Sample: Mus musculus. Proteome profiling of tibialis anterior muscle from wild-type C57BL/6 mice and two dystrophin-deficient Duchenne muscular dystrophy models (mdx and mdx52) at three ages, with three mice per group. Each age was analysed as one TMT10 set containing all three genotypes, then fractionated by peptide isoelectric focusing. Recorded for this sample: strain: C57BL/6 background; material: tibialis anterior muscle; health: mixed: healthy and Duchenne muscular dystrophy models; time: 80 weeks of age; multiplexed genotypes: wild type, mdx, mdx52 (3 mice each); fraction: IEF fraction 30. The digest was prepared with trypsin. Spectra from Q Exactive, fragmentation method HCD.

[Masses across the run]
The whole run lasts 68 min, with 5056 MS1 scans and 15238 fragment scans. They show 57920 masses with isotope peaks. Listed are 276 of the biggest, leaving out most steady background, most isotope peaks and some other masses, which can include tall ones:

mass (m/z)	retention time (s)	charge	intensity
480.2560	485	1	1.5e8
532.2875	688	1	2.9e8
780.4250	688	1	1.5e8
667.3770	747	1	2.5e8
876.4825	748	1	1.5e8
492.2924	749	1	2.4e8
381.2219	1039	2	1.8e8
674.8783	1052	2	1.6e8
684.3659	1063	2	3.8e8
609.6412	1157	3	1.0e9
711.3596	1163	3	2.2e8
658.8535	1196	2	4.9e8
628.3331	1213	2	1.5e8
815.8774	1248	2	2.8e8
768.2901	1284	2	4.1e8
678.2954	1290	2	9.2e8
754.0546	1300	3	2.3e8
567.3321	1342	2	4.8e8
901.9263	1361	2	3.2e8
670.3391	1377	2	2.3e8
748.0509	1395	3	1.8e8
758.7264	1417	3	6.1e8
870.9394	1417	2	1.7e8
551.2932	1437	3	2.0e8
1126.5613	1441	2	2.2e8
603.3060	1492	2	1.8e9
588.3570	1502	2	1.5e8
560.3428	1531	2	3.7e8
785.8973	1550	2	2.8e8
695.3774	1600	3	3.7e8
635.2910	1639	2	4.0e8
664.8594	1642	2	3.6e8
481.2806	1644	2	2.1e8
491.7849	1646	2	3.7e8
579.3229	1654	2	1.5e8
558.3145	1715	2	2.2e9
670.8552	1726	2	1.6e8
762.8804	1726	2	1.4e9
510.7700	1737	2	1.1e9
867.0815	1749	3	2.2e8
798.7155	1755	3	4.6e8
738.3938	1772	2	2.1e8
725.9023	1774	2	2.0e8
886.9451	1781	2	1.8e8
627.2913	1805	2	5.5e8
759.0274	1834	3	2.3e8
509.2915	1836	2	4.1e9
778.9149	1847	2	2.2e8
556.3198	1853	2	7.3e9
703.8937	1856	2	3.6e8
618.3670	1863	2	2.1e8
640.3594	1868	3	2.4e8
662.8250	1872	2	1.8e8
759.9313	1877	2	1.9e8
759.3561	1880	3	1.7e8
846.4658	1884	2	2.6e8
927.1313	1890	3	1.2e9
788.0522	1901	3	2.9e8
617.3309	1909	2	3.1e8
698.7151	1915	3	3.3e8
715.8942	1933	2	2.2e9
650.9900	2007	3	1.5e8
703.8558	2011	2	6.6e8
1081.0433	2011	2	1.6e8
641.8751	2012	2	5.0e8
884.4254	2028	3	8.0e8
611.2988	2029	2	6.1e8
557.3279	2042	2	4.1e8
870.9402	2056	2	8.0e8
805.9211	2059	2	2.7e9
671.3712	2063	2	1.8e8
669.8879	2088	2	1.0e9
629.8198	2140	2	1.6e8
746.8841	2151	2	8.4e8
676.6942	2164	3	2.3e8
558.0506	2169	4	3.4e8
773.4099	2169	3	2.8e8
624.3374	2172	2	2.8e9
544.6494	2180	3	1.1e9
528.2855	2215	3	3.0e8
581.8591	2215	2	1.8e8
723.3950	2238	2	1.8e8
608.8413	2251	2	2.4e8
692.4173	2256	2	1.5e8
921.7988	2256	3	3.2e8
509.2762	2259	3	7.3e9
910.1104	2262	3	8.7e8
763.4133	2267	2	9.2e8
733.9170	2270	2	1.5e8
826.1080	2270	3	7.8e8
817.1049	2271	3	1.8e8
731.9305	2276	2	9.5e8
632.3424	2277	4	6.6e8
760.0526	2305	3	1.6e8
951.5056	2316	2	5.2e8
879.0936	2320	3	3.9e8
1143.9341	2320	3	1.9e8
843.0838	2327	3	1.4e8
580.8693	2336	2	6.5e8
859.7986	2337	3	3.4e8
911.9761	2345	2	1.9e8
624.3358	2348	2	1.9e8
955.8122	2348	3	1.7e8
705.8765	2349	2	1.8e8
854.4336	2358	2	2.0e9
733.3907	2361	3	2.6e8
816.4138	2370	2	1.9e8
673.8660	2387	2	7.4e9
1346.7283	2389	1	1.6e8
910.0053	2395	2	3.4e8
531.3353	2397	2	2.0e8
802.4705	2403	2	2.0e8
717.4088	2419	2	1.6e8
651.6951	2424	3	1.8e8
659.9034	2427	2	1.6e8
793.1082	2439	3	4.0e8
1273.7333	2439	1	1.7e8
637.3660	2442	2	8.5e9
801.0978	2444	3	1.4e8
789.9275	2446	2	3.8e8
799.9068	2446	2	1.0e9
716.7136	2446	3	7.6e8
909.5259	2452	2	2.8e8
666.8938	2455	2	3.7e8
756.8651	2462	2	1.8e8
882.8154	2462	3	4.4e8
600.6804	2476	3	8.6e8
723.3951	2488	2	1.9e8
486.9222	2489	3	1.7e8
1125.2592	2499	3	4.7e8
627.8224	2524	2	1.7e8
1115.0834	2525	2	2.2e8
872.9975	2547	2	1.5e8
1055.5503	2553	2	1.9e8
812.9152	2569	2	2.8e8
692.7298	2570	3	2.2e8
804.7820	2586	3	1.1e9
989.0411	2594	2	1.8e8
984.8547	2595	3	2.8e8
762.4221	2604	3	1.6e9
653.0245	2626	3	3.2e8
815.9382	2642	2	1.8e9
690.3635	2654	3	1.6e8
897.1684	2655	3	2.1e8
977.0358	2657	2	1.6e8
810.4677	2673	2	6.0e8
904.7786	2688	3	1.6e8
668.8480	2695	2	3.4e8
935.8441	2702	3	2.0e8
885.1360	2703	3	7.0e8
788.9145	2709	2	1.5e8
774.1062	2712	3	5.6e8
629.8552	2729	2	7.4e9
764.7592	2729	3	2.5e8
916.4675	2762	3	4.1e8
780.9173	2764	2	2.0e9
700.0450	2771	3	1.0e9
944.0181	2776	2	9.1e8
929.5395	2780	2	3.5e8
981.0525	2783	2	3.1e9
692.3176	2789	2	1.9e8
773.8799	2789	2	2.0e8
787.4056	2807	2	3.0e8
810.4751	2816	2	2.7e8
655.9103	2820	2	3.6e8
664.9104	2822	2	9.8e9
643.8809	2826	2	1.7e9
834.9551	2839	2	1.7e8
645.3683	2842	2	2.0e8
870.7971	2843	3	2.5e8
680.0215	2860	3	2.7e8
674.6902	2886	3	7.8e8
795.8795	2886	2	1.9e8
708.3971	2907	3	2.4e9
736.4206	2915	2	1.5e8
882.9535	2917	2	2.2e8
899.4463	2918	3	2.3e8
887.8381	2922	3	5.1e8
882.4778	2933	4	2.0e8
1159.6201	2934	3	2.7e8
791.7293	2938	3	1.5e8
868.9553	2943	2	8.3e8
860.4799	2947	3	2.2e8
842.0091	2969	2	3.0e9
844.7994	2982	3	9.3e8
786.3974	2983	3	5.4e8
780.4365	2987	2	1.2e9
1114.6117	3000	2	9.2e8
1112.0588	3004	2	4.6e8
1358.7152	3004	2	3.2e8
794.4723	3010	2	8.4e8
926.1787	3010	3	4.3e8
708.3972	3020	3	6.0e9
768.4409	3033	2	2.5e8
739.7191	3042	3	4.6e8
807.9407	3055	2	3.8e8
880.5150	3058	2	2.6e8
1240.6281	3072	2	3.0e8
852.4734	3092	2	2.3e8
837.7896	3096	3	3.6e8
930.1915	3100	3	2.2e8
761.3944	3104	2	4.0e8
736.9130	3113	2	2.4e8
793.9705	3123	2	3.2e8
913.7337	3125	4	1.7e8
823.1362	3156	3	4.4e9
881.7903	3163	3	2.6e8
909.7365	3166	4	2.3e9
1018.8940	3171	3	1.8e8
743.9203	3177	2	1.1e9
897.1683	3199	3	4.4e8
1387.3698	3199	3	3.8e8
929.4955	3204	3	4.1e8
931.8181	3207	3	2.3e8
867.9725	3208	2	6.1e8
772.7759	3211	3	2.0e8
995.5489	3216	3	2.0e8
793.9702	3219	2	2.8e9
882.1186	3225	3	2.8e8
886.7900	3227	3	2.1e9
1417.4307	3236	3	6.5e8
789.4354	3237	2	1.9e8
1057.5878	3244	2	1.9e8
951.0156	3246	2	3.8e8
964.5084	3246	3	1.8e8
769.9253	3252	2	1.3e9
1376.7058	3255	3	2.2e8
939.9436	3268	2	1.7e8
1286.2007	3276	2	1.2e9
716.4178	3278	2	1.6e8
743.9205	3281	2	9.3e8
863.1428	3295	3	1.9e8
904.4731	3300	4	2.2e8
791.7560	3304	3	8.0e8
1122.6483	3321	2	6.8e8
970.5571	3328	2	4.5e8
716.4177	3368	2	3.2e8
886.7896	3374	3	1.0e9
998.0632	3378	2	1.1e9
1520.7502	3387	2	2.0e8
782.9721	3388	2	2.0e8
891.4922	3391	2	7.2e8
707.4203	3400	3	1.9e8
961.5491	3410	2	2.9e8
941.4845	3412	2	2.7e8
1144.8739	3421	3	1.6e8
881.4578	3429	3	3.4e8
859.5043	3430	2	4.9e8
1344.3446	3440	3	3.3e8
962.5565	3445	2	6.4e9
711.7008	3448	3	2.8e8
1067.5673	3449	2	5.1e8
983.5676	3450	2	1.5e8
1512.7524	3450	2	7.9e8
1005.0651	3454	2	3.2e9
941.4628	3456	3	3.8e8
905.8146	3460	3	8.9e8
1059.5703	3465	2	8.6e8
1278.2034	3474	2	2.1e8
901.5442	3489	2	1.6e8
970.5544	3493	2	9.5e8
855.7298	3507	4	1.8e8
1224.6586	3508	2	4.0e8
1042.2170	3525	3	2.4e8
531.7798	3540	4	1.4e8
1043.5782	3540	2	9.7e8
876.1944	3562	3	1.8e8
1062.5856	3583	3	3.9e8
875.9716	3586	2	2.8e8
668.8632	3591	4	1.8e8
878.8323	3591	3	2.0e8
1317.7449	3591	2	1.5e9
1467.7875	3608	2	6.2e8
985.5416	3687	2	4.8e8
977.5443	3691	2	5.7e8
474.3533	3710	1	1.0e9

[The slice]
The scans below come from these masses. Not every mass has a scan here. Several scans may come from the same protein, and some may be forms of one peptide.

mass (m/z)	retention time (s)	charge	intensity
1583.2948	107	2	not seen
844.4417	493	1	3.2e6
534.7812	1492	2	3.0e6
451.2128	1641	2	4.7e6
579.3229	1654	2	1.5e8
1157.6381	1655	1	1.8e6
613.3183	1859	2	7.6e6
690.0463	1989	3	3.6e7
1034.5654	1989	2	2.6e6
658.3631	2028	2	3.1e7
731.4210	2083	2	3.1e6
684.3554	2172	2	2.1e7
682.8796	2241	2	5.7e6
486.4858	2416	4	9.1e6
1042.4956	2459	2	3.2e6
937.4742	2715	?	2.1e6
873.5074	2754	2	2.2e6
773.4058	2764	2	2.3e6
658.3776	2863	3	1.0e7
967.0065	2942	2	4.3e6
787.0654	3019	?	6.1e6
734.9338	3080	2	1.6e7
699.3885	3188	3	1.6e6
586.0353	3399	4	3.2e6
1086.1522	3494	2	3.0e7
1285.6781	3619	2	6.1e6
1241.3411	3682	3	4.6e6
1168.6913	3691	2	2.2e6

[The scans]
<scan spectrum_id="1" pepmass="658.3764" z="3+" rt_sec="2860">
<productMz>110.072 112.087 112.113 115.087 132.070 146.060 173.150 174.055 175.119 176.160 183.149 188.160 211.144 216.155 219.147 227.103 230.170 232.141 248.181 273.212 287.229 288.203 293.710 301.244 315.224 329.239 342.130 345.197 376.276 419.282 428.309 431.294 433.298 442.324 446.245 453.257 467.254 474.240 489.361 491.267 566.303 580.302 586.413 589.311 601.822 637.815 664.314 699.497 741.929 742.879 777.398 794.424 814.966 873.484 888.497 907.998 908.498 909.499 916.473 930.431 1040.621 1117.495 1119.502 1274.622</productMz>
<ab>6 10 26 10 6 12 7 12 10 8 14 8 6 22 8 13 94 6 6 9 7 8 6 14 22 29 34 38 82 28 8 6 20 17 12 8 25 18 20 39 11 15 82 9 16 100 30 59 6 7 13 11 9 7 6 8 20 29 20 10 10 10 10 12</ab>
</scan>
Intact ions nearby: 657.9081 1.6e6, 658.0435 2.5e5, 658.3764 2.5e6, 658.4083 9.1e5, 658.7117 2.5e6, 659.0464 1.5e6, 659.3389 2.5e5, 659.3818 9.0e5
What each peak is: 376.276 -> y1 +K[TMT6plex] | 489.361 -> y2 +I | 586.413 -> y3 +P | 293.710 -> y3(2+) | 699.497 -> y4 +L | 1040.621 -> y7 +PED | 814.966 -> y11(2+) | 345.197 -> b1 +[TMT6plex]-D | 474.240 -> b2 +E | 664.314 -> b3 +W[Trp->Kynurenin] | 777.398 -> b4 +L | 467.254 -> b5(2+) +R | 580.302 -> b7(2+) +PE | 1274.622 -> b8 +D | 637.815 -> b8(2+) | 742.879 -> b10(2+) +LP | 741.929 -> y10-17(2+) | 916.473 -> b5-17 | 446.245 -> a2 | 183.149 -> internal-LP-28 | 211.144 -> internal-LP | 227.103 -> internal-PE | 342.130 -> internal-PED | 589.311 -> internal-EW[Trp->Kynurenin]LR | 112.087 -> imm R-17 | 230.170 -> tag ion
Best hit: [TMT6plex]-DEW[Trp->Kynurenin]LRPEDLPIK[TMT6plex] - probable, 90%
Protein: Serine--tRNA ligase, cytoplasmic (Sars1, P26638)

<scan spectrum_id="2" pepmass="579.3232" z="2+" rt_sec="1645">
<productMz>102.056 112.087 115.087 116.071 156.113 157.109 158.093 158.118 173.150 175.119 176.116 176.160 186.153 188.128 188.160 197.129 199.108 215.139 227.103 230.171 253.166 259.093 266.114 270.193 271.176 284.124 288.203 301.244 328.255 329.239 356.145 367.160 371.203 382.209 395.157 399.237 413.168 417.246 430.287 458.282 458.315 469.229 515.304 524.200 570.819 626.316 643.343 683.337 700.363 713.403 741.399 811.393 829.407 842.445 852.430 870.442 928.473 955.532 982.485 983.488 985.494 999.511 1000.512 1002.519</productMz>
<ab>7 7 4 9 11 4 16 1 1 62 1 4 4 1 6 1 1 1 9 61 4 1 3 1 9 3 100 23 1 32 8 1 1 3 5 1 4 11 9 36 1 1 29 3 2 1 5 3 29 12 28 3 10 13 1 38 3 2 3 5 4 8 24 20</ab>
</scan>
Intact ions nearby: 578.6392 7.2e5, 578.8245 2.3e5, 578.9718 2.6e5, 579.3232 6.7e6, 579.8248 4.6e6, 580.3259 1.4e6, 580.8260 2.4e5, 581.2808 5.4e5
What each peak is: 175.119 -> y1 +R | 288.203 -> y2 +I | 417.246 -> y3 +E | 643.343 -> y5 +PE | 700.363 -> y6 +G | 829.407 -> y7 +E | 329.239 -> b1 +[TMT6plex]-V | 458.282 -> b2 +E | 515.304 -> b3 +G | 741.399 -> b5 +PE | 870.442 -> b6 +E | 157.109 -> y1-18 | 158.093 -> y1-17 | 270.193 -> y2-18 | 271.176 -> y2-17 | 399.237 -> y3-18 | 626.316 -> y5-17 | 683.337 -> y6-17 | 811.393 -> y7-18 | 852.430 -> b6-18 | 301.244 -> a1 | 430.287 -> a2 | 713.403 -> a5 | 842.445 -> a6 | 199.108 -> internal-PE-28 | 227.103 -> internal-PE | 259.093 -> internal-EE | 266.114 -> internal-EGP-18 | 284.124 -> internal-EGP | 356.145 -> internal-PEE | 413.168 -> internal-EGPE | 469.229 -> internal-PEEI | 102.056 -> imm E | 112.087 -> imm R-17 | 230.171 -> tag ion
Best hit: [TMT6plex]-VEGPEEIR - secure, 99%
Protein: Citramalyl-CoA lyase, mitochondrial (Clybl, Q8R4N0)

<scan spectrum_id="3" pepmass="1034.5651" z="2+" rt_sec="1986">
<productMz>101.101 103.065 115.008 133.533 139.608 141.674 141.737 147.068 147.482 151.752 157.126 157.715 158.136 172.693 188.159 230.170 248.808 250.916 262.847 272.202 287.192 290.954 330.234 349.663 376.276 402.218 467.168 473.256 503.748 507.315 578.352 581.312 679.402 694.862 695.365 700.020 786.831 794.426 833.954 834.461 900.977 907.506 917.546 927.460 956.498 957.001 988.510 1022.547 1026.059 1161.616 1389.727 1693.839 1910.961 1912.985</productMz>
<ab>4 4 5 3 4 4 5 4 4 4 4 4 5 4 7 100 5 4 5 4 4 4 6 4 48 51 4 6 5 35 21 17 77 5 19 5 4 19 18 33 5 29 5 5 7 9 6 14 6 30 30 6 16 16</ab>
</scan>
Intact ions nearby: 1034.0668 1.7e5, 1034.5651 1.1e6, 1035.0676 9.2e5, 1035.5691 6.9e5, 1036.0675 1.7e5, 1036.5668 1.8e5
What each peak is: 376.276 -> y1 +K[TMT6plex] | 507.315 -> y2 +M | 578.352 -> y3 +A | 679.402 -> y4 +T | 794.426 -> y5 +D | 907.506 -> y6 +I | 1022.547 -> y7 +D | 833.954 -> y11(2+) | 287.192 -> b1 +[TMT6plex]-G | 402.218 -> b2 +D | 473.256 -> b3 +A | 917.546 -> b5 +SK[TMT6plex] | 1161.616 -> b7 +ED | 581.312 -> b7(2+) | 1389.727 -> b9 +ID | 695.365 -> b9(2+) | 1026.059 -> parent-17(2+) | 230.170 -> tag ion | 834.461 -> y11(2+) M+1
Best hit: [TMT6plex]-GDASK[TMT6plex]EDIDTAMK[TMT6plex] - secure, 99%
Protein: Hydroxyacyl-coenzyme A dehydrogenase, mitochondrial (Hadh, Q61425)

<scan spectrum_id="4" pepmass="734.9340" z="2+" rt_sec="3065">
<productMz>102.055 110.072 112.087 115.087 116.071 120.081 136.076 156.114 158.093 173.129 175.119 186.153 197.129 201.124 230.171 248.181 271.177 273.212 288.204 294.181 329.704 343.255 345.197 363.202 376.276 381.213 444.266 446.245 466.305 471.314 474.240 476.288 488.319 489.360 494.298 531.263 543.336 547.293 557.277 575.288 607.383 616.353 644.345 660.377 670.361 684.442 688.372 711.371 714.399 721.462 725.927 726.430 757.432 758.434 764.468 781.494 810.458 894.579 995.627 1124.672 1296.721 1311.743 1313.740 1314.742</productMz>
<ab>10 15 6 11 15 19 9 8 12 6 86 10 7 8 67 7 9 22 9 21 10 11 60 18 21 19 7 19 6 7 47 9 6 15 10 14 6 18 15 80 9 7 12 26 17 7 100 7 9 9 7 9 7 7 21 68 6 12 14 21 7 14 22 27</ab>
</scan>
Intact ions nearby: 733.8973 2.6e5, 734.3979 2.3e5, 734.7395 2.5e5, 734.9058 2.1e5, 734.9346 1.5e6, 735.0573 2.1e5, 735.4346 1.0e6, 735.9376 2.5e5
What each peak is: 175.119 -> y1 +R | 288.204 -> y2 +L | 488.319 -> y4 +SL | 684.442 -> y6 +PV | 781.494 -> y7 +P | 894.579 -> y8 +I | 995.627 -> y9 +T | 1124.672 -> y10 +E | 345.197 -> b1 +[TMT6plex]-D | 474.240 -> b2 +E | 575.288 -> b3 +T | 688.372 -> b4 +I | 158.093 -> y1-17 | 271.177 -> y2-17 | 764.468 -> y7-17 | 557.277 -> b3-18 | 670.361 -> b4-18 | 446.245 -> a2 | 547.293 -> a3 | 660.377 -> a4 | 725.927 -> parent-18(2+) | 173.129 -> internal-SL-28 | 197.129 -> internal-PV | 201.124 -> internal-SL | 294.181 -> internal-PPV | 381.213 -> internal-PPVS | 494.298 -> internal-PPVSL | 607.383 -> internal-PPVSLL | 102.055 -> imm E | 112.087 -> imm R-17 | 230.171 -> tag ion | 726.430 -> parent-18(2+) M+1
Best hit: [TMT6plex]-DETIPPVSLLR - secure, 99%
Protein: Acyl-coenzyme A thioesterase 2, mitochondrial (Acot2, Q9QYR9)

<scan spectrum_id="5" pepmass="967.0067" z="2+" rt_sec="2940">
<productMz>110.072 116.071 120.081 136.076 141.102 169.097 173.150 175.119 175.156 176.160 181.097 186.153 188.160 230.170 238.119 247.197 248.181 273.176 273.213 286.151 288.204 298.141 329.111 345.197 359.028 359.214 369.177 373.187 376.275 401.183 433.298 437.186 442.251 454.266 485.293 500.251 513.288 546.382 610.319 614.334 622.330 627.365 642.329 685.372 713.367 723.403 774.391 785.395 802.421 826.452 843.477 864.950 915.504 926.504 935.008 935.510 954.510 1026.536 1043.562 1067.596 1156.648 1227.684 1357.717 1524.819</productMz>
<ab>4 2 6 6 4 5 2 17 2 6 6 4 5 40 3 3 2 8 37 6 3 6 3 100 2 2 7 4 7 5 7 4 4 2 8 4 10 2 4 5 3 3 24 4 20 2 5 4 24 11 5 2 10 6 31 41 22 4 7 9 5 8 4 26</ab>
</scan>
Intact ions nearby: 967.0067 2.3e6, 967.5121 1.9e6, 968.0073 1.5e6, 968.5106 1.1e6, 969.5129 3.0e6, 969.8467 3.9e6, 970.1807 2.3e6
What each peak is: 175.119 -> y1 +R | 622.330 -> y5 | 345.197 -> b1 +[TMT6plex]-D | 442.251 -> b2 +P | 513.288 -> b3 +A | 642.329 -> b4 +E | 713.367 -> b5 +A | 826.452 -> b6 +L | 954.510 -> b7 +Q | 1067.596 -> b8 +L | 286.151 -> y2-17 | 802.421 -> y7-64 | 915.504 -> y8-64 | 1043.562 -> y9-64 | 1156.648 -> y10-64 | 1227.684 -> y11-64 | 1524.819 -> y14-64 | 485.293 -> a3 | 614.334 -> a4 | 685.372 -> a5 | 935.008 -> parent-64(2+) | 298.141 -> internal-PAE | 369.177 -> internal-PAEA | 610.319 -> internal-PAEALQ | 136.076 -> imm Y | 230.170 -> tag ion | 935.510 -> parent-64(2+) M+1
Best hit: [TMT6plex]-DPAEALQLPM[Oxidation]GYVQR - secure, 99%
Protein: Phenylalanine--tRNA ligase alpha subunit (Farsa, Q8C0C7)

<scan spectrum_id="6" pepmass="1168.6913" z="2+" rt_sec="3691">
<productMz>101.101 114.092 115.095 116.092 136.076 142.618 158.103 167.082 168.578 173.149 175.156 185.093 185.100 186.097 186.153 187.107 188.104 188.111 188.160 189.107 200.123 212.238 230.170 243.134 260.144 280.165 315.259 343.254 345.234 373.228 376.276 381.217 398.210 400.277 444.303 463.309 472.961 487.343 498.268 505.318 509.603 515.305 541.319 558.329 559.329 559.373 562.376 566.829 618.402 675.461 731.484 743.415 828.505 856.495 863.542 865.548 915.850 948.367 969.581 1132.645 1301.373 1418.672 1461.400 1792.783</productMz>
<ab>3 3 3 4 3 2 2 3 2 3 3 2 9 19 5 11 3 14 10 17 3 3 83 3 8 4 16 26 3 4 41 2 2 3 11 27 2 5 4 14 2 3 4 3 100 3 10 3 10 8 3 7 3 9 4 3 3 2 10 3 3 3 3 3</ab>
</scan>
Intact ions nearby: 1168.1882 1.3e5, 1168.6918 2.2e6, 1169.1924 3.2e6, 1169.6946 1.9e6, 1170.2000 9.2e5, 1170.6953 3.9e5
What each peak is: 376.276 -> y1 +K[TMT6plex] | 463.309 -> y2 +S | 562.376 -> y3 +V | 675.461 -> y4 +L | 863.542 -> y6 +ST | 343.254 -> b1 +[TMT6plex]-L | 444.303 -> b2 +T | 559.329 -> b3 +D | 743.415 -> b5 +PS | 856.495 -> b6 +L | 969.581 -> b7 +L | 1132.645 -> b8 +Y | 541.319 -> b3-18 | 315.259 -> a1 | 828.505 -> a6 | 167.082 -> internal-PS-18 | 185.093 -> internal-PS | 187.107 -> internal-VS | 243.134 -> internal-LE | 136.076 -> imm Y | 230.170 -> tag ion
Best hit: [TMT6plex]-LTDPSLLYLEVSTLVSK[TMT6plex] - secure, 99%
Protein: Exocyst complex component 3 (Exoc3, Q6KAR6)

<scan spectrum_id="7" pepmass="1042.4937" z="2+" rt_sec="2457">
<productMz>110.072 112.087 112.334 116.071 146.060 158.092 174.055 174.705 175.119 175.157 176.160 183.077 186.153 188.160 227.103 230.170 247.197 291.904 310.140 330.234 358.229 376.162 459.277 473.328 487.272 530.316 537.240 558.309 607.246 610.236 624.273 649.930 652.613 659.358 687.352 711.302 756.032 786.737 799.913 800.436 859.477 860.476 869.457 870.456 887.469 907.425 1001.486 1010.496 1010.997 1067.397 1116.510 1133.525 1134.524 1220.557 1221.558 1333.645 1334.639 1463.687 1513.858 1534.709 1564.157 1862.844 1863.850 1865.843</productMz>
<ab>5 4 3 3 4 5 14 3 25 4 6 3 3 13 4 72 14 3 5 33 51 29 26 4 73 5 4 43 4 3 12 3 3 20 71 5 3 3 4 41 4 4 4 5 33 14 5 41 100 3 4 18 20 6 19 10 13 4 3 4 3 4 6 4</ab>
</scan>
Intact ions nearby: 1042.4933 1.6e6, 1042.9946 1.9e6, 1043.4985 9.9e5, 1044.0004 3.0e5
What each peak is: 175.119 -> y1 +R | 537.240 -> y4 +GSW[Dioxidation] | 624.273 -> y5 +S | 711.302 -> y6 +S | 358.229 -> b1 +[TMT6plex]-Q | 487.272 -> b2 +E | 558.309 -> b3 +A | 687.352 -> b4 +E | 800.436 -> b5 +L | 887.469 -> b6 +S | 158.092 -> y1-17 | 376.162 -> y2-17 | 607.246 -> y5-17 | 907.425 -> y8-64 | 1133.525 -> y10-64 | 1220.557 -> y11-64 | 1333.645 -> y12-64 | 869.457 -> b6-18 | 330.234 -> a1 | 459.277 -> a2 | 530.316 -> a3 | 659.358 -> a4 | 859.477 -> a6 | 1010.496 -> parent-64(2+) | 227.103 -> internal-PE | 112.087 -> imm R-17 | 230.170 -> tag ion | 860.476 -> a6 M+1 | 1134.524 -> y10-64 M+1 | 1334.639 -> y12-64 M+1
Best hit: [TMT6plex]-QEAELSPEM[Oxidation]ISSGSW[Dioxidation]R - probable, 85%
Protein: Phenylalanine--tRNA ligase alpha subunit (Farsa, Q8C0C7)

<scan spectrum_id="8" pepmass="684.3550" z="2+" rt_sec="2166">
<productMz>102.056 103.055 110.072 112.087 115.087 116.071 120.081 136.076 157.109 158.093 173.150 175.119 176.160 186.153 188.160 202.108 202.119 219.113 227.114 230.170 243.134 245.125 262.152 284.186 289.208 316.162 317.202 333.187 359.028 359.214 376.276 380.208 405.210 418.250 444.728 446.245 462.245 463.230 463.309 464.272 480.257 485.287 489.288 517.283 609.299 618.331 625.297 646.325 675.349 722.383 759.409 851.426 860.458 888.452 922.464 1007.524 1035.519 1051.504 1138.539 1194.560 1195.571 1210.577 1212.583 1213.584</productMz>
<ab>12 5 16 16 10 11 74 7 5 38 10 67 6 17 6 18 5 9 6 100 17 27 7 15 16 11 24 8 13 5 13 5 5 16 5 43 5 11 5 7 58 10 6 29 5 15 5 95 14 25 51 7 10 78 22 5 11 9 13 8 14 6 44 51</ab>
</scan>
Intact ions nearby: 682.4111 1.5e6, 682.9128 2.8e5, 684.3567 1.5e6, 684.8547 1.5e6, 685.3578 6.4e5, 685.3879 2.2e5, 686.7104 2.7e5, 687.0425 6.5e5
What each peak is: 175.119 -> y1 +R | 262.152 -> y2 +S | 333.187 -> y3 +A | 480.257 -> y4 +F | 609.299 -> y5 +E | 722.383 -> y6 +L | 851.426 -> y7 +E | 922.464 -> y8 +A | 1051.504 -> y9 +E | 317.202 -> b1 +[TMT6plex]-S | 446.245 -> b2 +E | 517.283 -> b3 +A | 646.325 -> b4 +E | 759.409 -> b5 +L | 888.452 -> b6 +E | 1035.519 -> b7 +F | 157.109 -> y1-18 | 158.093 -> y1-17 | 245.125 -> y2-17 | 316.162 -> y3-17 | 462.245 -> y4-18 | 463.230 -> y4-17 | 289.208 -> a1 | 418.250 -> a2 | 489.288 -> a3 | 618.331 -> a4 | 860.458 -> a6 | 1007.524 -> a7 | 675.349 -> parent-18(2+) | 219.113 -> internal-FA | 243.134 -> internal-EL | 102.056 -> imm E | 112.087 -> imm R-17 | 120.081 -> imm F | 230.170 -> tag ion
Best hit: [TMT6plex]-SEAELEFASR - secure, 99%
Protein: Dystrophin (Dmd, P11531)

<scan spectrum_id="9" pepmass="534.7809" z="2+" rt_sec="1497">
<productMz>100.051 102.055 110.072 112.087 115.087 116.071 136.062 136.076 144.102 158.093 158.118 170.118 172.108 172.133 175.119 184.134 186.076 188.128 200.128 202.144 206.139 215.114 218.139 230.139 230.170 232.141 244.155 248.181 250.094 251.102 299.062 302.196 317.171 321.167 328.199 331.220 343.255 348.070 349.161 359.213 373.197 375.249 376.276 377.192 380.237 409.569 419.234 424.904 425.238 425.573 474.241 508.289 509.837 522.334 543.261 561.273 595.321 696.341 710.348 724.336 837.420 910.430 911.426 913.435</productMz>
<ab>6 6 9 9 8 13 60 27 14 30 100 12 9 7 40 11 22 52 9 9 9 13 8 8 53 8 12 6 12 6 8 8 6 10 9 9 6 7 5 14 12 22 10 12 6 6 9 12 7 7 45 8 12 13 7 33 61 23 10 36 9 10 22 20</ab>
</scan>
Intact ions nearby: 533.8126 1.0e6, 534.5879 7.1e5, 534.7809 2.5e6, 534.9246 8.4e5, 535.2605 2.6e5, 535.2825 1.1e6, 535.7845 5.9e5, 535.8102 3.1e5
What each peak is: 175.119 -> y1 +R | 232.141 -> y2 +G | 508.289 -> y4 +YL | 595.321 -> y5 +S | 710.348 -> y6 +D | 359.213 -> b1 +[TMT6plex]-E | 474.241 -> b2 +D | 561.273 -> b3 +S | 724.336 -> b4 +Y | 837.420 -> b5 +L | 158.093 -> y1-17 | 215.114 -> y2-17 | 328.199 -> y3-17 | 543.261 -> b3-18 | 331.220 -> a1 | 696.341 -> a4 | 102.055 -> imm E | 112.087 -> imm R-17 | 136.076 -> imm Y | 230.170 -> tag ion
Best hit: [TMT6plex]-EDSYLGR - secure, 99%
Protein: Sulfhydryl oxidase 1 (Qsox1, Q8BND5)

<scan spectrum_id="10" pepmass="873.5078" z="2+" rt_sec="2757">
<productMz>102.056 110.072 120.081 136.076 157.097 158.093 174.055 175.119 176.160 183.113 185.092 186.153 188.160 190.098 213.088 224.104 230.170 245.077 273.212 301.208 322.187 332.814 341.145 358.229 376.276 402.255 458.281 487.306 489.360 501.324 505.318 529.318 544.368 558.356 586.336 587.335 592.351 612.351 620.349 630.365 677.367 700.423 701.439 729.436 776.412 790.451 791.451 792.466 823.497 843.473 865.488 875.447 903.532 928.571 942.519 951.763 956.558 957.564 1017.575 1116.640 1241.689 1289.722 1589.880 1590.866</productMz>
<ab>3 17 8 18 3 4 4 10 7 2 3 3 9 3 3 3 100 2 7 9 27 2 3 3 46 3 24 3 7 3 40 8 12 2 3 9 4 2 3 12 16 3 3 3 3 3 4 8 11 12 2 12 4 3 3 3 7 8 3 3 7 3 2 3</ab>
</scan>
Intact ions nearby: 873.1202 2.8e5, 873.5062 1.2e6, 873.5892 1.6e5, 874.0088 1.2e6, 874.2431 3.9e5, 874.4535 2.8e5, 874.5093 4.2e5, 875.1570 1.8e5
What each peak is: 376.276 -> y1 +K[TMT6plex] | 505.318 -> y2 +E | 620.349 -> y3 +D | 677.367 -> y4 +G | 790.451 -> y5 +L | 903.532 -> y6 +L | 1017.575 -> y7 +N | 1116.640 -> y8 +V | 458.281 -> b1 +[TMT6plex]-K[Succinyl] | 529.318 -> b2 +A | 630.365 -> b3 +T | 729.436 -> b4 +V | 843.473 -> b5 +N | 956.558 -> b6 +L | 1241.689 -> b9 +LGD | 487.306 -> y2-18 | 612.351 -> b3-18 | 501.324 -> a2 | 701.439 -> a4 | 928.571 -> a6 | 102.056 -> imm E | 230.170 -> tag ion | 957.564 -> b6 M+1
Best hit: [TMT6plex]-K[Succinyl]ATVNLLGDEK[TMT6plex] - probable, 90%
Protein: Receptor expression-enhancing protein (Reep5, G3X8R0)

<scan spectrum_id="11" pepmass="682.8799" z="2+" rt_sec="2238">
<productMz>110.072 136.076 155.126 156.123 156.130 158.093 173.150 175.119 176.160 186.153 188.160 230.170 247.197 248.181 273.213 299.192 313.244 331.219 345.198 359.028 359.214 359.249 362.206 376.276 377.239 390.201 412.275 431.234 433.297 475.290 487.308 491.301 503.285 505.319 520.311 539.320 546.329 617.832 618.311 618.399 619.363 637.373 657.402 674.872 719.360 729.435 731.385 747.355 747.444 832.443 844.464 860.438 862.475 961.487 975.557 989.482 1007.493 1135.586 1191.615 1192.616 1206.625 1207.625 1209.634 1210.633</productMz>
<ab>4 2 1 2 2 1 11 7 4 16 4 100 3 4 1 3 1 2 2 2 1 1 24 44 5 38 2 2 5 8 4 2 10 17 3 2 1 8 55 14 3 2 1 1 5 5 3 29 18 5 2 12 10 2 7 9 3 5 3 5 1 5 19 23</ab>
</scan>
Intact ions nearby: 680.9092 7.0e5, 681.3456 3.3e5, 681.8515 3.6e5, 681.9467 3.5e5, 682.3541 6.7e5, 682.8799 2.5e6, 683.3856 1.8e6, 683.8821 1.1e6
What each peak is: 376.276 -> y1 +K[TMT6plex] | 505.319 -> y2 +E | 618.399 -> y3 +I | 747.444 -> y4 +E | 862.475 -> y5 +D | 975.557 -> y6 +L | 390.201 -> b1 +[TMT6plex]-C[Carbamidomethyl] | 503.285 -> b2 +L | 618.311 -> b3 +D | 747.355 -> b4 +E | 860.438 -> b5 +I | 989.482 -> b6 +E | 359.249 -> y1-17 | 487.308 -> y2-18 | 729.435 -> y4-18 | 844.464 -> y5-18 | 362.206 -> a1 | 475.290 -> a2 | 719.360 -> a4 | 832.443 -> a5 | 961.487 -> a6 | 230.170 -> tag ion
Best hit: [TMT6plex]-C[Carbamidomethyl]LDEIEK[TMT6plex] - secure, 99%
Protein: Dystrophin (Dmd, P11531)

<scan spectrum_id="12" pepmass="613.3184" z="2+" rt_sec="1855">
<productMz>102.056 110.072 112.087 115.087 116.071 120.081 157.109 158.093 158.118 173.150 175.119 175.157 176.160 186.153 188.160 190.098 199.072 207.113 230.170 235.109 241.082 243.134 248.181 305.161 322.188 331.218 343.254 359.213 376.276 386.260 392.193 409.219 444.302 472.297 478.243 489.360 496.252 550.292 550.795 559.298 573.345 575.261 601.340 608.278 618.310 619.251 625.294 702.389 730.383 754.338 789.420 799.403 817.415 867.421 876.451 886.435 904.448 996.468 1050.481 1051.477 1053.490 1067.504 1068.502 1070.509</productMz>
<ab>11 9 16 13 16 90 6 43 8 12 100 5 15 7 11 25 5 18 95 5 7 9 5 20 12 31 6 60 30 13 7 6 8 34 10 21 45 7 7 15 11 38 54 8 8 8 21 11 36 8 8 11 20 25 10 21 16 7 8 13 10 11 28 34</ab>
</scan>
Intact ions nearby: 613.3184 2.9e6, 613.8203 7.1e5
What each peak is: 175.119 -> y1 +R | 322.188 -> y2 +F | 409.219 -> y3 +S | 496.252 -> y4 +S | 625.294 -> y5 +E | 754.338 -> y6 +E | 867.421 -> y7 +L | 359.213 -> b1 +[TMT6plex]-E | 472.297 -> b2 +L | 601.340 -> b3 +E | 730.383 -> b4 +E | 817.415 -> b5 +S | 904.448 -> b6 +S | 157.109 -> y1-18 | 158.093 -> y1-17 | 305.161 -> y2-17 | 392.193 -> y3-17 | 478.243 -> y4-18 | 799.403 -> b5-18 | 886.435 -> b6-18 | 331.218 -> a1 | 444.302 -> a2 | 573.345 -> a3 | 702.389 -> a4 | 789.420 -> a5 | 876.451 -> a6 | 207.113 -> internal-SF-28 | 235.109 -> internal-SF | 243.134 -> internal-LE | 102.056 -> imm E | 112.087 -> imm R-17 | 120.081 -> imm F | 230.170 -> tag ion
Best hit: [TMT6plex]-ELEESSFR - secure, 99%
Protein: Insulin receptor (Insr, P15208)

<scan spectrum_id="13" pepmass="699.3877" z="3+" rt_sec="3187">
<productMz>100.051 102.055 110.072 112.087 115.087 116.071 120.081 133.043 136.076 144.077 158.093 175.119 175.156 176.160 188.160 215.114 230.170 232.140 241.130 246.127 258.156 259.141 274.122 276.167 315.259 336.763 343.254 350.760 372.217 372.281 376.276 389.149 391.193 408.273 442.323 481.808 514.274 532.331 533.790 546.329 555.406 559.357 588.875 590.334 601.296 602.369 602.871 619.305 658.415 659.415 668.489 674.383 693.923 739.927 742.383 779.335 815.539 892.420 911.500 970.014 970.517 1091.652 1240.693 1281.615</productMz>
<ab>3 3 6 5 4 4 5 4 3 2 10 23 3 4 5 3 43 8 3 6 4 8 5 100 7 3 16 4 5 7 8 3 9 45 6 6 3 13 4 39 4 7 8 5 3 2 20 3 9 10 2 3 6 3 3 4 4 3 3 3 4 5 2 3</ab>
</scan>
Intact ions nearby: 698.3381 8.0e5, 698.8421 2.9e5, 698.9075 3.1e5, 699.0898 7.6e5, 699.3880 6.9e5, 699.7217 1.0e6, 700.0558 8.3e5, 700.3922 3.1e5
What each peak is: 175.119 -> y1 +R | 276.167 -> y2 +T | 391.193 -> y3 +D | 619.305 -> y5 +LD | 779.335 -> y6 +C[Carbamidomethyl] | 892.420 -> y7 +L | 1281.615 -> y10 +FEL | 343.254 -> b1 +[TMT6plex]-L | 350.760 -> b2(2+) +K[TMT6plex] | 815.539 -> b3 +D | 408.273 -> b3(2+) | 481.808 -> b4(2+) +F | 1091.652 -> b5 +E | 546.329 -> b5(2+) | 602.871 -> b6(2+) +L | 659.415 -> b7(2+) +L | 158.093 -> y1-17 | 258.156 -> y2-18 | 259.141 -> y2-17 | 601.296 -> y5-18 | 315.259 -> a1 | 246.127 -> internal-LC[Carbamidomethyl]-28 | 274.122 -> internal-LC[Carbamidomethyl] | 389.149 -> internal-C[Carbamidomethyl]LD | 102.055 -> imm E | 112.087 -> imm R-17 | 120.081 -> imm F | 133.043 -> imm C(cam) | 230.170 -> tag ion
Best hit: [TMT6plex]-LK[TMT6plex]DFELLC[Carbamidomethyl]LDDTR - secure, 99%
Protein: Lactotransferrin (Ltf, P08071)

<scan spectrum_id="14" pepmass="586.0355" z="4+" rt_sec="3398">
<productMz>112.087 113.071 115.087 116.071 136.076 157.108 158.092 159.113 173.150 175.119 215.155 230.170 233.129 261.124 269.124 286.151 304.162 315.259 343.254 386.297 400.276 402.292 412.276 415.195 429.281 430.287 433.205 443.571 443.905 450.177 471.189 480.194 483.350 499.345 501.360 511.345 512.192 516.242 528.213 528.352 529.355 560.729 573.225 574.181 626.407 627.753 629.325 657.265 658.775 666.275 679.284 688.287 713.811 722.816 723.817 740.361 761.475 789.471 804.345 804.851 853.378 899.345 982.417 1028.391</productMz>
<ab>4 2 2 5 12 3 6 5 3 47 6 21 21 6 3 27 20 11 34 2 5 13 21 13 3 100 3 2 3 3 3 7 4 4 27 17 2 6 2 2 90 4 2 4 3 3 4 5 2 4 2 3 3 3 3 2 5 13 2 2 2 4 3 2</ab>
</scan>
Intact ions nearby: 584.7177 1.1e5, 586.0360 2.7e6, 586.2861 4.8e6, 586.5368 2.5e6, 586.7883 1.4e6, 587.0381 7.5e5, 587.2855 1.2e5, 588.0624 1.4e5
What each peak is: 175.119 -> y1 +R | 304.162 -> y2 +E | 433.205 -> y3 +E | 512.192 -> y7(2+) | 343.254 -> b1 +[TMT6plex]-L | 430.287 -> b2 +S | 529.355 -> b3 +V | 626.407 -> b4 +P | 789.471 -> b5 +Y | 157.108 -> y1-18 | 158.092 -> y1-17 | 286.151 -> y2-18 | 415.195 -> y3-18 | 516.242 -> y4-64 | 629.325 -> y5-64 | 480.194 -> y7-64(2+) | 412.276 -> b2-18 | 511.345 -> b3-18 | 315.259 -> a1 | 402.292 -> a2 | 501.360 -> a3 | 761.475 -> a5 | 233.129 -> internal-PY-28 | 261.124 -> internal-PY | 112.087 -> imm R-17 | 136.076 -> imm Y | 230.170 -> tag ion
Best hit: [TMT6plex]-LSVPYLSVTEYEIM[Oxidation]EER plus a calcium ion in place of two protons (+37.947 Da), site not determined - probable, 90%
Protein: Dystrophin (Dmd, P11531)

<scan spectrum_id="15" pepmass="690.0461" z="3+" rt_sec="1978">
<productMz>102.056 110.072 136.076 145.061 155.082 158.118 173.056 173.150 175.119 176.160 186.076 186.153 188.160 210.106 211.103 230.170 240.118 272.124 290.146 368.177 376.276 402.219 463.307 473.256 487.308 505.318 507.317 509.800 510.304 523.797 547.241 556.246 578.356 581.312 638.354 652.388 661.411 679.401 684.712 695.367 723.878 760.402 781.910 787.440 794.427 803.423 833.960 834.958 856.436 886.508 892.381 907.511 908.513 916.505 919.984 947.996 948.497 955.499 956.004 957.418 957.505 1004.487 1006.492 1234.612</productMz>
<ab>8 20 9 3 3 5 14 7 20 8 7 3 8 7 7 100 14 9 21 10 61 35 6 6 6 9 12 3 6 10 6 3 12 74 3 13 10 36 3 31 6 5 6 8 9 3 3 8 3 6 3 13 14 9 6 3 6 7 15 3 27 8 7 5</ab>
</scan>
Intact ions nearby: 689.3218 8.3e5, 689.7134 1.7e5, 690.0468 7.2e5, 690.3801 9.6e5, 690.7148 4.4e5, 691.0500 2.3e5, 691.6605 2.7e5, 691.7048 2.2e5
Same neutral mass as scan 3, at another charge and at about the same time. Recurring here: that scan's b9(2+), y1, y2, y3, y4, y5, y6 and y11(2+).
What each peak is: 376.276 -> y1 +K[TMT6plex] | 507.317 -> y2 +M | 578.356 -> y3 +A | 679.401 -> y4 +T | 794.427 -> y5 +D | 907.511 -> y6 +I | 833.960 -> y11(2+) | 402.219 -> b2 +[TMT6plex]-GD | 473.256 -> b3 +A | 523.797 -> b6(2+) +SK[TMT6plex]E | 581.312 -> b7(2+) +D | 695.367 -> b9(2+) +ID | 102.056 -> imm E | 230.170 -> tag ion | 908.513 -> y6 M+1
Best hit: [TMT6plex]-GDASK[TMT6plex]EDIDTAMK[TMT6plex] - secure, 99%
Protein: Hydroxyacyl-coenzyme A dehydrogenase, mitochondrial (Hadh, Q61425)

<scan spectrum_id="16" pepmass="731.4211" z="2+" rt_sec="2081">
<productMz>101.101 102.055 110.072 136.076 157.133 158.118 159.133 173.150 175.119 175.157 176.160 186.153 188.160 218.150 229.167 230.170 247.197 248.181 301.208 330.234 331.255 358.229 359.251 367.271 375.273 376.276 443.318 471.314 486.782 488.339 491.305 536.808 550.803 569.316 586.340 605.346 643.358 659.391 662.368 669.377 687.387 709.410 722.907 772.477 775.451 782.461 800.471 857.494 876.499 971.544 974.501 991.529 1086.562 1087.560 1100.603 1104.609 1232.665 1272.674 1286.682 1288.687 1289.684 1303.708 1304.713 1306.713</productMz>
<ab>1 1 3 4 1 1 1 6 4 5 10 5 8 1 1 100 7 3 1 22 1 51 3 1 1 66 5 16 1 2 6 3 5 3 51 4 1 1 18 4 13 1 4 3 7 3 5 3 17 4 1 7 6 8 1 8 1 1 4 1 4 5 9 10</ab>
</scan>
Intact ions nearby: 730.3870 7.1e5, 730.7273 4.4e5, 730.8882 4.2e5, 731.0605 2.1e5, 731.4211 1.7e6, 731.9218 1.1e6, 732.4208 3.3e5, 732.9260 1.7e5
What each peak is: 376.276 -> y1 +K[TMT6plex] | 491.305 -> y2 +D | 605.346 -> y3 +N | 662.368 -> y4 +G | 775.451 -> y5 +L | 876.499 -> y6 +T | 991.529 -> y7 +D | 1104.609 -> y8 +L | 358.229 -> b1 +[TMT6plex]-Q | 471.314 -> b2 +L | 586.340 -> b3 +D | 687.387 -> b4 +T | 800.471 -> b5 +L | 857.494 -> b6 +G | 971.544 -> b7 +N | 1086.562 -> b8 +D | 359.251 -> y1-17 | 974.501 -> y7-17 | 569.316 -> b3-17 | 669.377 -> b4-18 | 782.461 -> b5-18 | 330.234 -> a1 | 443.318 -> a2 | 659.391 -> a4 | 772.477 -> a5 | 722.907 -> parent-17(2+) | 230.170 -> tag ion | 1087.560 -> b8 M+1
Best hit: [TMT6plex]-QLDTLGNDK[TMT6plex] - secure, 99%

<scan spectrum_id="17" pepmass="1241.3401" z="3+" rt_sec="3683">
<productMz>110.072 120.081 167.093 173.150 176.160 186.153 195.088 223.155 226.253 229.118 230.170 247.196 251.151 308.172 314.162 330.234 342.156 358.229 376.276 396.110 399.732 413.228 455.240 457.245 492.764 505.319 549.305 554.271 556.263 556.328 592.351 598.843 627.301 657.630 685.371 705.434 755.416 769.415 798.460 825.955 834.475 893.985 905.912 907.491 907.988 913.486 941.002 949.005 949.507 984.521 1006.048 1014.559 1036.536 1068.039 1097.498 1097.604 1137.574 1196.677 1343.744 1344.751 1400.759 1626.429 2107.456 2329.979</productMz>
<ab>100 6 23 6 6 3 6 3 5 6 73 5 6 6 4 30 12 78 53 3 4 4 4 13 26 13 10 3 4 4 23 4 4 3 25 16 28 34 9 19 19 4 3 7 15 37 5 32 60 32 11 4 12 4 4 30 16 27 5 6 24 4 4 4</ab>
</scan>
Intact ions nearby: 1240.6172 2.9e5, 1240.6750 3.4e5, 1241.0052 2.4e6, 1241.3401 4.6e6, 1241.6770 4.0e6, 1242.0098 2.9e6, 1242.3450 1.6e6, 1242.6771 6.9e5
What each peak is: 376.276 -> y1 +K[TMT6plex] | 505.319 -> y2 +E | 592.351 -> y3 +S | 705.434 -> y4 +L | 834.475 -> y5 +E | 949.507 -> y6 +D | 1036.536 -> y7 +S | 1137.574 -> y8 +T | 358.229 -> b1 +[TMT6plex]-Q | 556.328 -> b3 +PT | 685.371 -> b4 +E | 798.460 -> b5 +L | 913.486 -> b6 +D | 984.521 -> b7 +A | 1097.604 -> b8 +L | 1196.677 -> b9 +V | 1343.744 -> b10 +F | 1400.759 -> b11 +G | 769.415 -> b12(2+) +H | 825.955 -> b13(2+) +L | 907.491 -> b14(2+) +Y | 1014.559 -> b16(2+) +TI | 949.005 -> b15-18(2+) | 1006.048 -> b16-17(2+) | 330.234 -> a1 | 167.093 -> internal-GH-28 | 195.088 -> internal-GH | 223.155 -> internal-HL-28 | 229.118 -> internal-LD | 251.151 -> internal-HL | 308.172 -> internal-GHL | 342.156 -> internal-FGH | 455.240 -> internal-FGHL | 556.263 -> internal-PTELD | 627.301 -> internal-PTELDA | 110.072 -> imm H | 120.081 -> imm F | 230.170 -> tag ion | 907.988 -> b14(2+) M+1 | 1344.751 -> b10 M+1
Best hit: [TMT6plex]-QPTELDALVFGHLYTILTTQLTSDELSEK[TMT6plex] with an M+1 precursor - secure, 98%
Protein: Metaxin-2 (Mtx2, O88441)

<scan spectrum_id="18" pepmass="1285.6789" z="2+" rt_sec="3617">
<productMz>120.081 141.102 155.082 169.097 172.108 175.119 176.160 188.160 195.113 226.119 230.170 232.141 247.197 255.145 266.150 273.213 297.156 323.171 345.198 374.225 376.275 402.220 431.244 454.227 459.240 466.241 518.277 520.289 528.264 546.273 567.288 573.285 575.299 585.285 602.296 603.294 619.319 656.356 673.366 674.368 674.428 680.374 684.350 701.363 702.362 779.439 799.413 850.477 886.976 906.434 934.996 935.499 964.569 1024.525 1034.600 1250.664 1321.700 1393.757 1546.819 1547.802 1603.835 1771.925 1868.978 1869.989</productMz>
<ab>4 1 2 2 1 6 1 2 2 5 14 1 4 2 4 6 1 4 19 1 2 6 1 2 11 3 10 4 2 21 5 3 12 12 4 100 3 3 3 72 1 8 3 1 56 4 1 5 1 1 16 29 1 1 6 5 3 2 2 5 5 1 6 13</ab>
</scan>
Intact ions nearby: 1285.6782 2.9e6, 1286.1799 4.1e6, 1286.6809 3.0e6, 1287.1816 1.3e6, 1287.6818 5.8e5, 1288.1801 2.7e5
What each peak is: 175.119 -> y1 +R | 232.141 -> y2 +G | 466.241 -> y4 +SF | 567.288 -> y5 +T | 680.374 -> y6 +L | 779.439 -> y7 +V | 850.477 -> y8 +A | 1034.600 -> y10 +AL | 1250.664 -> y12 +SE | 1321.700 -> y13 +A | 1546.819 -> y16 +PGA | 1603.835 -> y17 +G | 1771.925 -> y19 +PA | 1868.978 -> y20 +P | 934.996 -> y20(2+) | 345.198 -> b1 +[TMT6plex]-D | 402.220 -> b2 +G | 459.240 -> b3 +G | 546.273 -> b4 +S | 603.294 -> b5 +G | 702.362 -> b6 +V | 799.413 -> b7 +P | 1024.525 -> b10 +PAG | 528.264 -> b4-18 | 585.285 -> b5-18 | 684.350 -> b6-18 | 374.225 -> a2 | 431.244 -> a3 | 518.277 -> a4 | 575.299 -> a5 | 674.368 -> a6 | 141.102 -> internal-PA-28 | 155.082 -> internal-GP | 169.097 -> internal-PA | 195.113 -> internal-PP | 226.119 -> internal-PAG | 266.150 -> internal-PPA | 297.156 -> internal-PGAA | 323.171 -> internal-PPAG | 120.081 -> imm F | 230.170 -> tag ion | 935.499 -> y20(2+) M+1 | 1869.989 -> y20 M+1
Best hit: [TMT6plex]-DGGSGVPPAGPGAASEALAVLTSFGR - secure, 99%
Protein: Extended synaptotagmin-1 (Esyt1, Q3U7R1)

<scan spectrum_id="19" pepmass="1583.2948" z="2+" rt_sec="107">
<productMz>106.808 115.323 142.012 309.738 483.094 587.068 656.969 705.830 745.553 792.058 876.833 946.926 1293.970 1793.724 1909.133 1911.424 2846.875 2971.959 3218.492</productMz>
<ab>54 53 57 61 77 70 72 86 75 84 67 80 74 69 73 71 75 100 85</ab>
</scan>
What each peak is: none
Best hit: unidentified

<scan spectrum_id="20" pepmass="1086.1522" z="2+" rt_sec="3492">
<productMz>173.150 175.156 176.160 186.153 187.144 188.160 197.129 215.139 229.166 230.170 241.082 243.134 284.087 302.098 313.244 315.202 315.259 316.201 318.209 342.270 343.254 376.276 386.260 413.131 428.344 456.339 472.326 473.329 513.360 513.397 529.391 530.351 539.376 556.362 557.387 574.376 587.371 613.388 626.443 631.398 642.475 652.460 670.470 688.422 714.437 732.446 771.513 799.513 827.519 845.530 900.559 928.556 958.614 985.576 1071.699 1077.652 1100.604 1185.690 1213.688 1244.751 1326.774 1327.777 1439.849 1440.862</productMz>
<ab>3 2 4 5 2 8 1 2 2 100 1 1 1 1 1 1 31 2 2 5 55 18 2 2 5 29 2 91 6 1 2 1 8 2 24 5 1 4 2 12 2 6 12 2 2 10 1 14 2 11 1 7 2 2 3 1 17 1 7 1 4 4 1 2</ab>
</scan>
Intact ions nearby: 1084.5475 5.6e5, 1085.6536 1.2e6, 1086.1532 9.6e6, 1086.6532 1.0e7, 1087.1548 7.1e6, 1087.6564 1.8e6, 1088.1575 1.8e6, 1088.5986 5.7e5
What each peak is: 376.276 -> y1 +K[TMT6plex] | 473.329 -> y2 +P | 574.376 -> y3 +T | 631.398 -> y4 +G | 732.446 -> y5 +T | 845.530 -> y6 +L | 958.614 -> y7 +I | 1071.699 -> y8 +L | 343.254 -> b1 +[TMT6plex]-I | 456.339 -> b2 +I | 557.387 -> b3 +T | 670.470 -> b4 +L | 799.513 -> b5 +E | 928.556 -> b6 +E | 985.576 -> b7 +G | 1100.604 -> b8 +D | 1213.688 -> b9 +L | 1326.774 -> b10 +I | 1439.849 -> b11 +L | 556.362 -> y3-18 | 613.388 -> y4-18 | 714.437 -> y5-18 | 827.519 -> y6-18 | 539.376 -> b3-18 | 652.460 -> b4-18 | 315.259 -> a1 | 428.344 -> a2 | 529.391 -> a3 | 642.475 -> a4 | 771.513 -> a5 | 900.559 -> a6 | 1185.690 -> a9 | 187.144 -> internal-IT-28 | 197.129 -> internal-IT-18 | 215.139 -> internal-IT | 243.134 -> internal-LE | 284.087 -> internal-EGD-18 | 302.098 -> internal-EGD | 230.170 -> tag ion | 1327.777 -> b10 M+1 | 1440.862 -> b11 M+1
Best hit: [TMT6plex]-IITLEEGDLILTGTPK[TMT6plex] - secure, 99%
Protein: Oxaloacetate tautomerase FAHD1, mitochondrial (Fahd1, Q8R0F8)

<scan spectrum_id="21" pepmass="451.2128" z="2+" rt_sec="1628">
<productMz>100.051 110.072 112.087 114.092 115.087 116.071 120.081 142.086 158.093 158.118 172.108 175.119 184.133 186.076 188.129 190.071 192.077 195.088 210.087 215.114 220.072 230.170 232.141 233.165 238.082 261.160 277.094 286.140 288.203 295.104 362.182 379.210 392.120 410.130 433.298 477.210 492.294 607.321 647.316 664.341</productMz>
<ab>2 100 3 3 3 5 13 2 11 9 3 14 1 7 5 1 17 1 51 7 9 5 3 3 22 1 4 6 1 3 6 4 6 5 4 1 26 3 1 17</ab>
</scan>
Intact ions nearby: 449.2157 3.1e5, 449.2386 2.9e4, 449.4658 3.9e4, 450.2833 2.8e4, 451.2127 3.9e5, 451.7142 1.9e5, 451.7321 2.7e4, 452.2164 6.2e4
What each peak is: none
Best hit: unidentified

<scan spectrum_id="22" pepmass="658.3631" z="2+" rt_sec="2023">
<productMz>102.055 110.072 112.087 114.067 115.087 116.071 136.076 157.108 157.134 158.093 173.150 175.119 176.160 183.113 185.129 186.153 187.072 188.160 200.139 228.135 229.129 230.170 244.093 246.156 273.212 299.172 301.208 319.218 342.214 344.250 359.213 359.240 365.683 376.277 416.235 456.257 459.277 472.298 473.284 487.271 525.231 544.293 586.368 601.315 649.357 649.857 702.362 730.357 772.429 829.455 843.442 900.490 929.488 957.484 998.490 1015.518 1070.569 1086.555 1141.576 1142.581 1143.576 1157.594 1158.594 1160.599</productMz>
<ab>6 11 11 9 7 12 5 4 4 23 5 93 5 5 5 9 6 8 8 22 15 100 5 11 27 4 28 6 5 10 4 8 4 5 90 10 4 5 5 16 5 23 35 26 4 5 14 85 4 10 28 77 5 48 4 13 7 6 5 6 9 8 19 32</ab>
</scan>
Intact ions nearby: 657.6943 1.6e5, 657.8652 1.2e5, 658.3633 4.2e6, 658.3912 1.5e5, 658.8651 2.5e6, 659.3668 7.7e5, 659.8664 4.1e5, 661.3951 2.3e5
What each peak is: 175.119 -> y1 +R | 246.156 -> y2 +A | 359.240 -> y3 +L | 473.284 -> y4 +N | 586.368 -> y5 +L | 772.429 -> y7 +GE | 829.455 -> y8 +G | 900.490 -> y9 +A | 1015.518 -> y10 +D | 301.208 -> b1 +[TMT6plex]-A | 416.235 -> b2 +D | 487.271 -> b3 +A | 544.293 -> b4 +G | 601.315 -> b5 +G | 730.357 -> b6 +E | 843.442 -> b7 +L | 957.484 -> b8 +N | 1070.569 -> b9 +L | 157.108 -> y1-18 | 158.093 -> y1-17 | 229.129 -> y2-17 | 342.214 -> y3-17 | 456.257 -> y4-17 | 998.490 -> y10-17 | 273.212 -> a1 | 459.277 -> a3 | 702.362 -> a6 | 929.488 -> a8 | 649.357 -> parent-18(2+) | 157.134 -> internal-LA-28 | 185.129 -> internal-LA | 187.072 -> internal-DA | 200.139 -> internal-LN-28 | 228.135 -> internal-LN | 244.093 -> internal-DAG | 299.172 -> internal-NLA | 102.055 -> imm E | 112.087 -> imm R-17 | 230.170 -> tag ion | 649.857 -> parent-18(2+) M+1
Best hit: [TMT6plex]-ADAGGELNLAR - secure, 99%
Protein: Acyl-coenzyme A thioesterase 2, mitochondrial (Acot2, Q9QYR9)

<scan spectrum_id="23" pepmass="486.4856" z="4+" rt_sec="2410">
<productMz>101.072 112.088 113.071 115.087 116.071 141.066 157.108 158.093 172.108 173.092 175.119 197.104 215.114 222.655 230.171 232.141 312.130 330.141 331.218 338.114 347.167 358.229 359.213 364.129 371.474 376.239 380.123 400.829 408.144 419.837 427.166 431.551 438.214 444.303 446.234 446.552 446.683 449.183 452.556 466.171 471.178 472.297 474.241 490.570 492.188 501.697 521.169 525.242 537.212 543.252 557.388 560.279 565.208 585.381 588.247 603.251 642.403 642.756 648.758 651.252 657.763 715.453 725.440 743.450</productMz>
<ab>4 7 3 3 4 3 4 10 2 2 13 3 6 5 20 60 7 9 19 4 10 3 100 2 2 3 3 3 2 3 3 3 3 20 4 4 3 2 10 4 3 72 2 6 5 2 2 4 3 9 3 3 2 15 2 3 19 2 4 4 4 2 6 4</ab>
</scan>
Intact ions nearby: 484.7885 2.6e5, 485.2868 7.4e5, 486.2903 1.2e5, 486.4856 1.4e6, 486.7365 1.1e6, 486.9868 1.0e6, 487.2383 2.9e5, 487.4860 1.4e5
What each peak is: none
Best hit: none found

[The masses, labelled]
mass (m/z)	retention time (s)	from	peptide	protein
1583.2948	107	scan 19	no label	-
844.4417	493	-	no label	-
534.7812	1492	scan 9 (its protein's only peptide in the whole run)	[TMT6plex]-EDSYLGR	Qsox1 (rests on one peptide)
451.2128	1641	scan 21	no label	-
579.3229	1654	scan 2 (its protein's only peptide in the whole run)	[TMT6plex]-VEGPEEIR	Clybl (rests on one peptide)
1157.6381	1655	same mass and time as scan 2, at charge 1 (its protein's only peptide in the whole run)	[TMT6plex]-VEGPEEIR	Clybl (rests on one peptide)
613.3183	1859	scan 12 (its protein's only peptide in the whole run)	[TMT6plex]-ELEESSFR	Insr (rests on one peptide)
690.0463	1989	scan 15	[TMT6plex]-GDASK[TMT6plex]EDIDTAMK[TMT6plex]	Hadh
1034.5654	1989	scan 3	[TMT6plex]-GDASK[TMT6plex]EDIDTAMK[TMT6plex]	Hadh
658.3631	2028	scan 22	[TMT6plex]-ADAGGELNLAR	Acot2
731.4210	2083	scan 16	[TMT6plex]-QLDTLGNDK[TMT6plex]	-
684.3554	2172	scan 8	[TMT6plex]-SEAELEFASR	Dmd
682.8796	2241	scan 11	[TMT6plex]-C[Carbamidomethyl]LDEIEK[TMT6plex]	Dmd
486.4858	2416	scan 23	no label	-
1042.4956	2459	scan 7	[TMT6plex]-QEAELSPEM[Oxidation]ISSGSW[Dioxidation]R	Farsa
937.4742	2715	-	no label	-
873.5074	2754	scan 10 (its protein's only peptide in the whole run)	[TMT6plex]-K[Succinyl]ATVNLLGDEK[TMT6plex]	Reep5 (rests on one peptide)
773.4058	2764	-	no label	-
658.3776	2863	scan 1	[TMT6plex]-DEW[Trp->Kynurenin]LRPEDLPIK[TMT6plex]	Sars1
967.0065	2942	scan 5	[TMT6plex]-DPAEALQLPM[Oxidation]GYVQR	Farsa
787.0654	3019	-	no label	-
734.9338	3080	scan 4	[TMT6plex]-DETIPPVSLLR	Acot2
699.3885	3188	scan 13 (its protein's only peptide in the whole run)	[TMT6plex]-LK[TMT6plex]DFELLC[Carbamidomethyl]LDDTR	Ltf (rests on one peptide)
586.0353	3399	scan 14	[TMT6plex]-LSVPYLSVTEYEIM[Oxidation]EER with a calcium ion in place of two protons (+37.947 Da); the site is not settled	Dmd
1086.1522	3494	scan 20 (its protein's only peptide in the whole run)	[TMT6plex]-IITLEEGDLILTGTPK[TMT6plex]	Fahd1 (rests on one peptide)
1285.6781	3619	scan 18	[TMT6plex]-DGGSGVPPAGPGAASEALAVLTSFGR	Esyt1
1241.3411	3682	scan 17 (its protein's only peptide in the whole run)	[TMT6plex]-QPTELDALVFGHLYTILTTQLTSDELSEK[TMT6plex] with an M+1 precursor	Mtx2 (rests on one peptide)
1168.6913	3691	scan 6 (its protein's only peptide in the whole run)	[TMT6plex]-LTDPSLLYLEVSTLVSK[TMT6plex]	Exoc3 (rests on one peptide)

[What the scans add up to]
- Scans 4 and 22: 2 peptides of Acyl-coenzyme A thioesterase 2, mitochondrial (Acot2, Q9QYR9). These scans cover residues 95-105 and 310-320 of its 453 residues.
- Scans 5 and 7: 2 peptides of Phenylalanine--tRNA ligase alpha subunit (Farsa, Q8C0C7). These scans cover residues 188-203 and 281-295 of its 508 residues.
- Scans 8, 11 and 14: 3 peptides of Dystrophin (Dmd, P11531). These scans cover residues 964-980, 1119-1128 and 1894-1900 of its 3678 residues.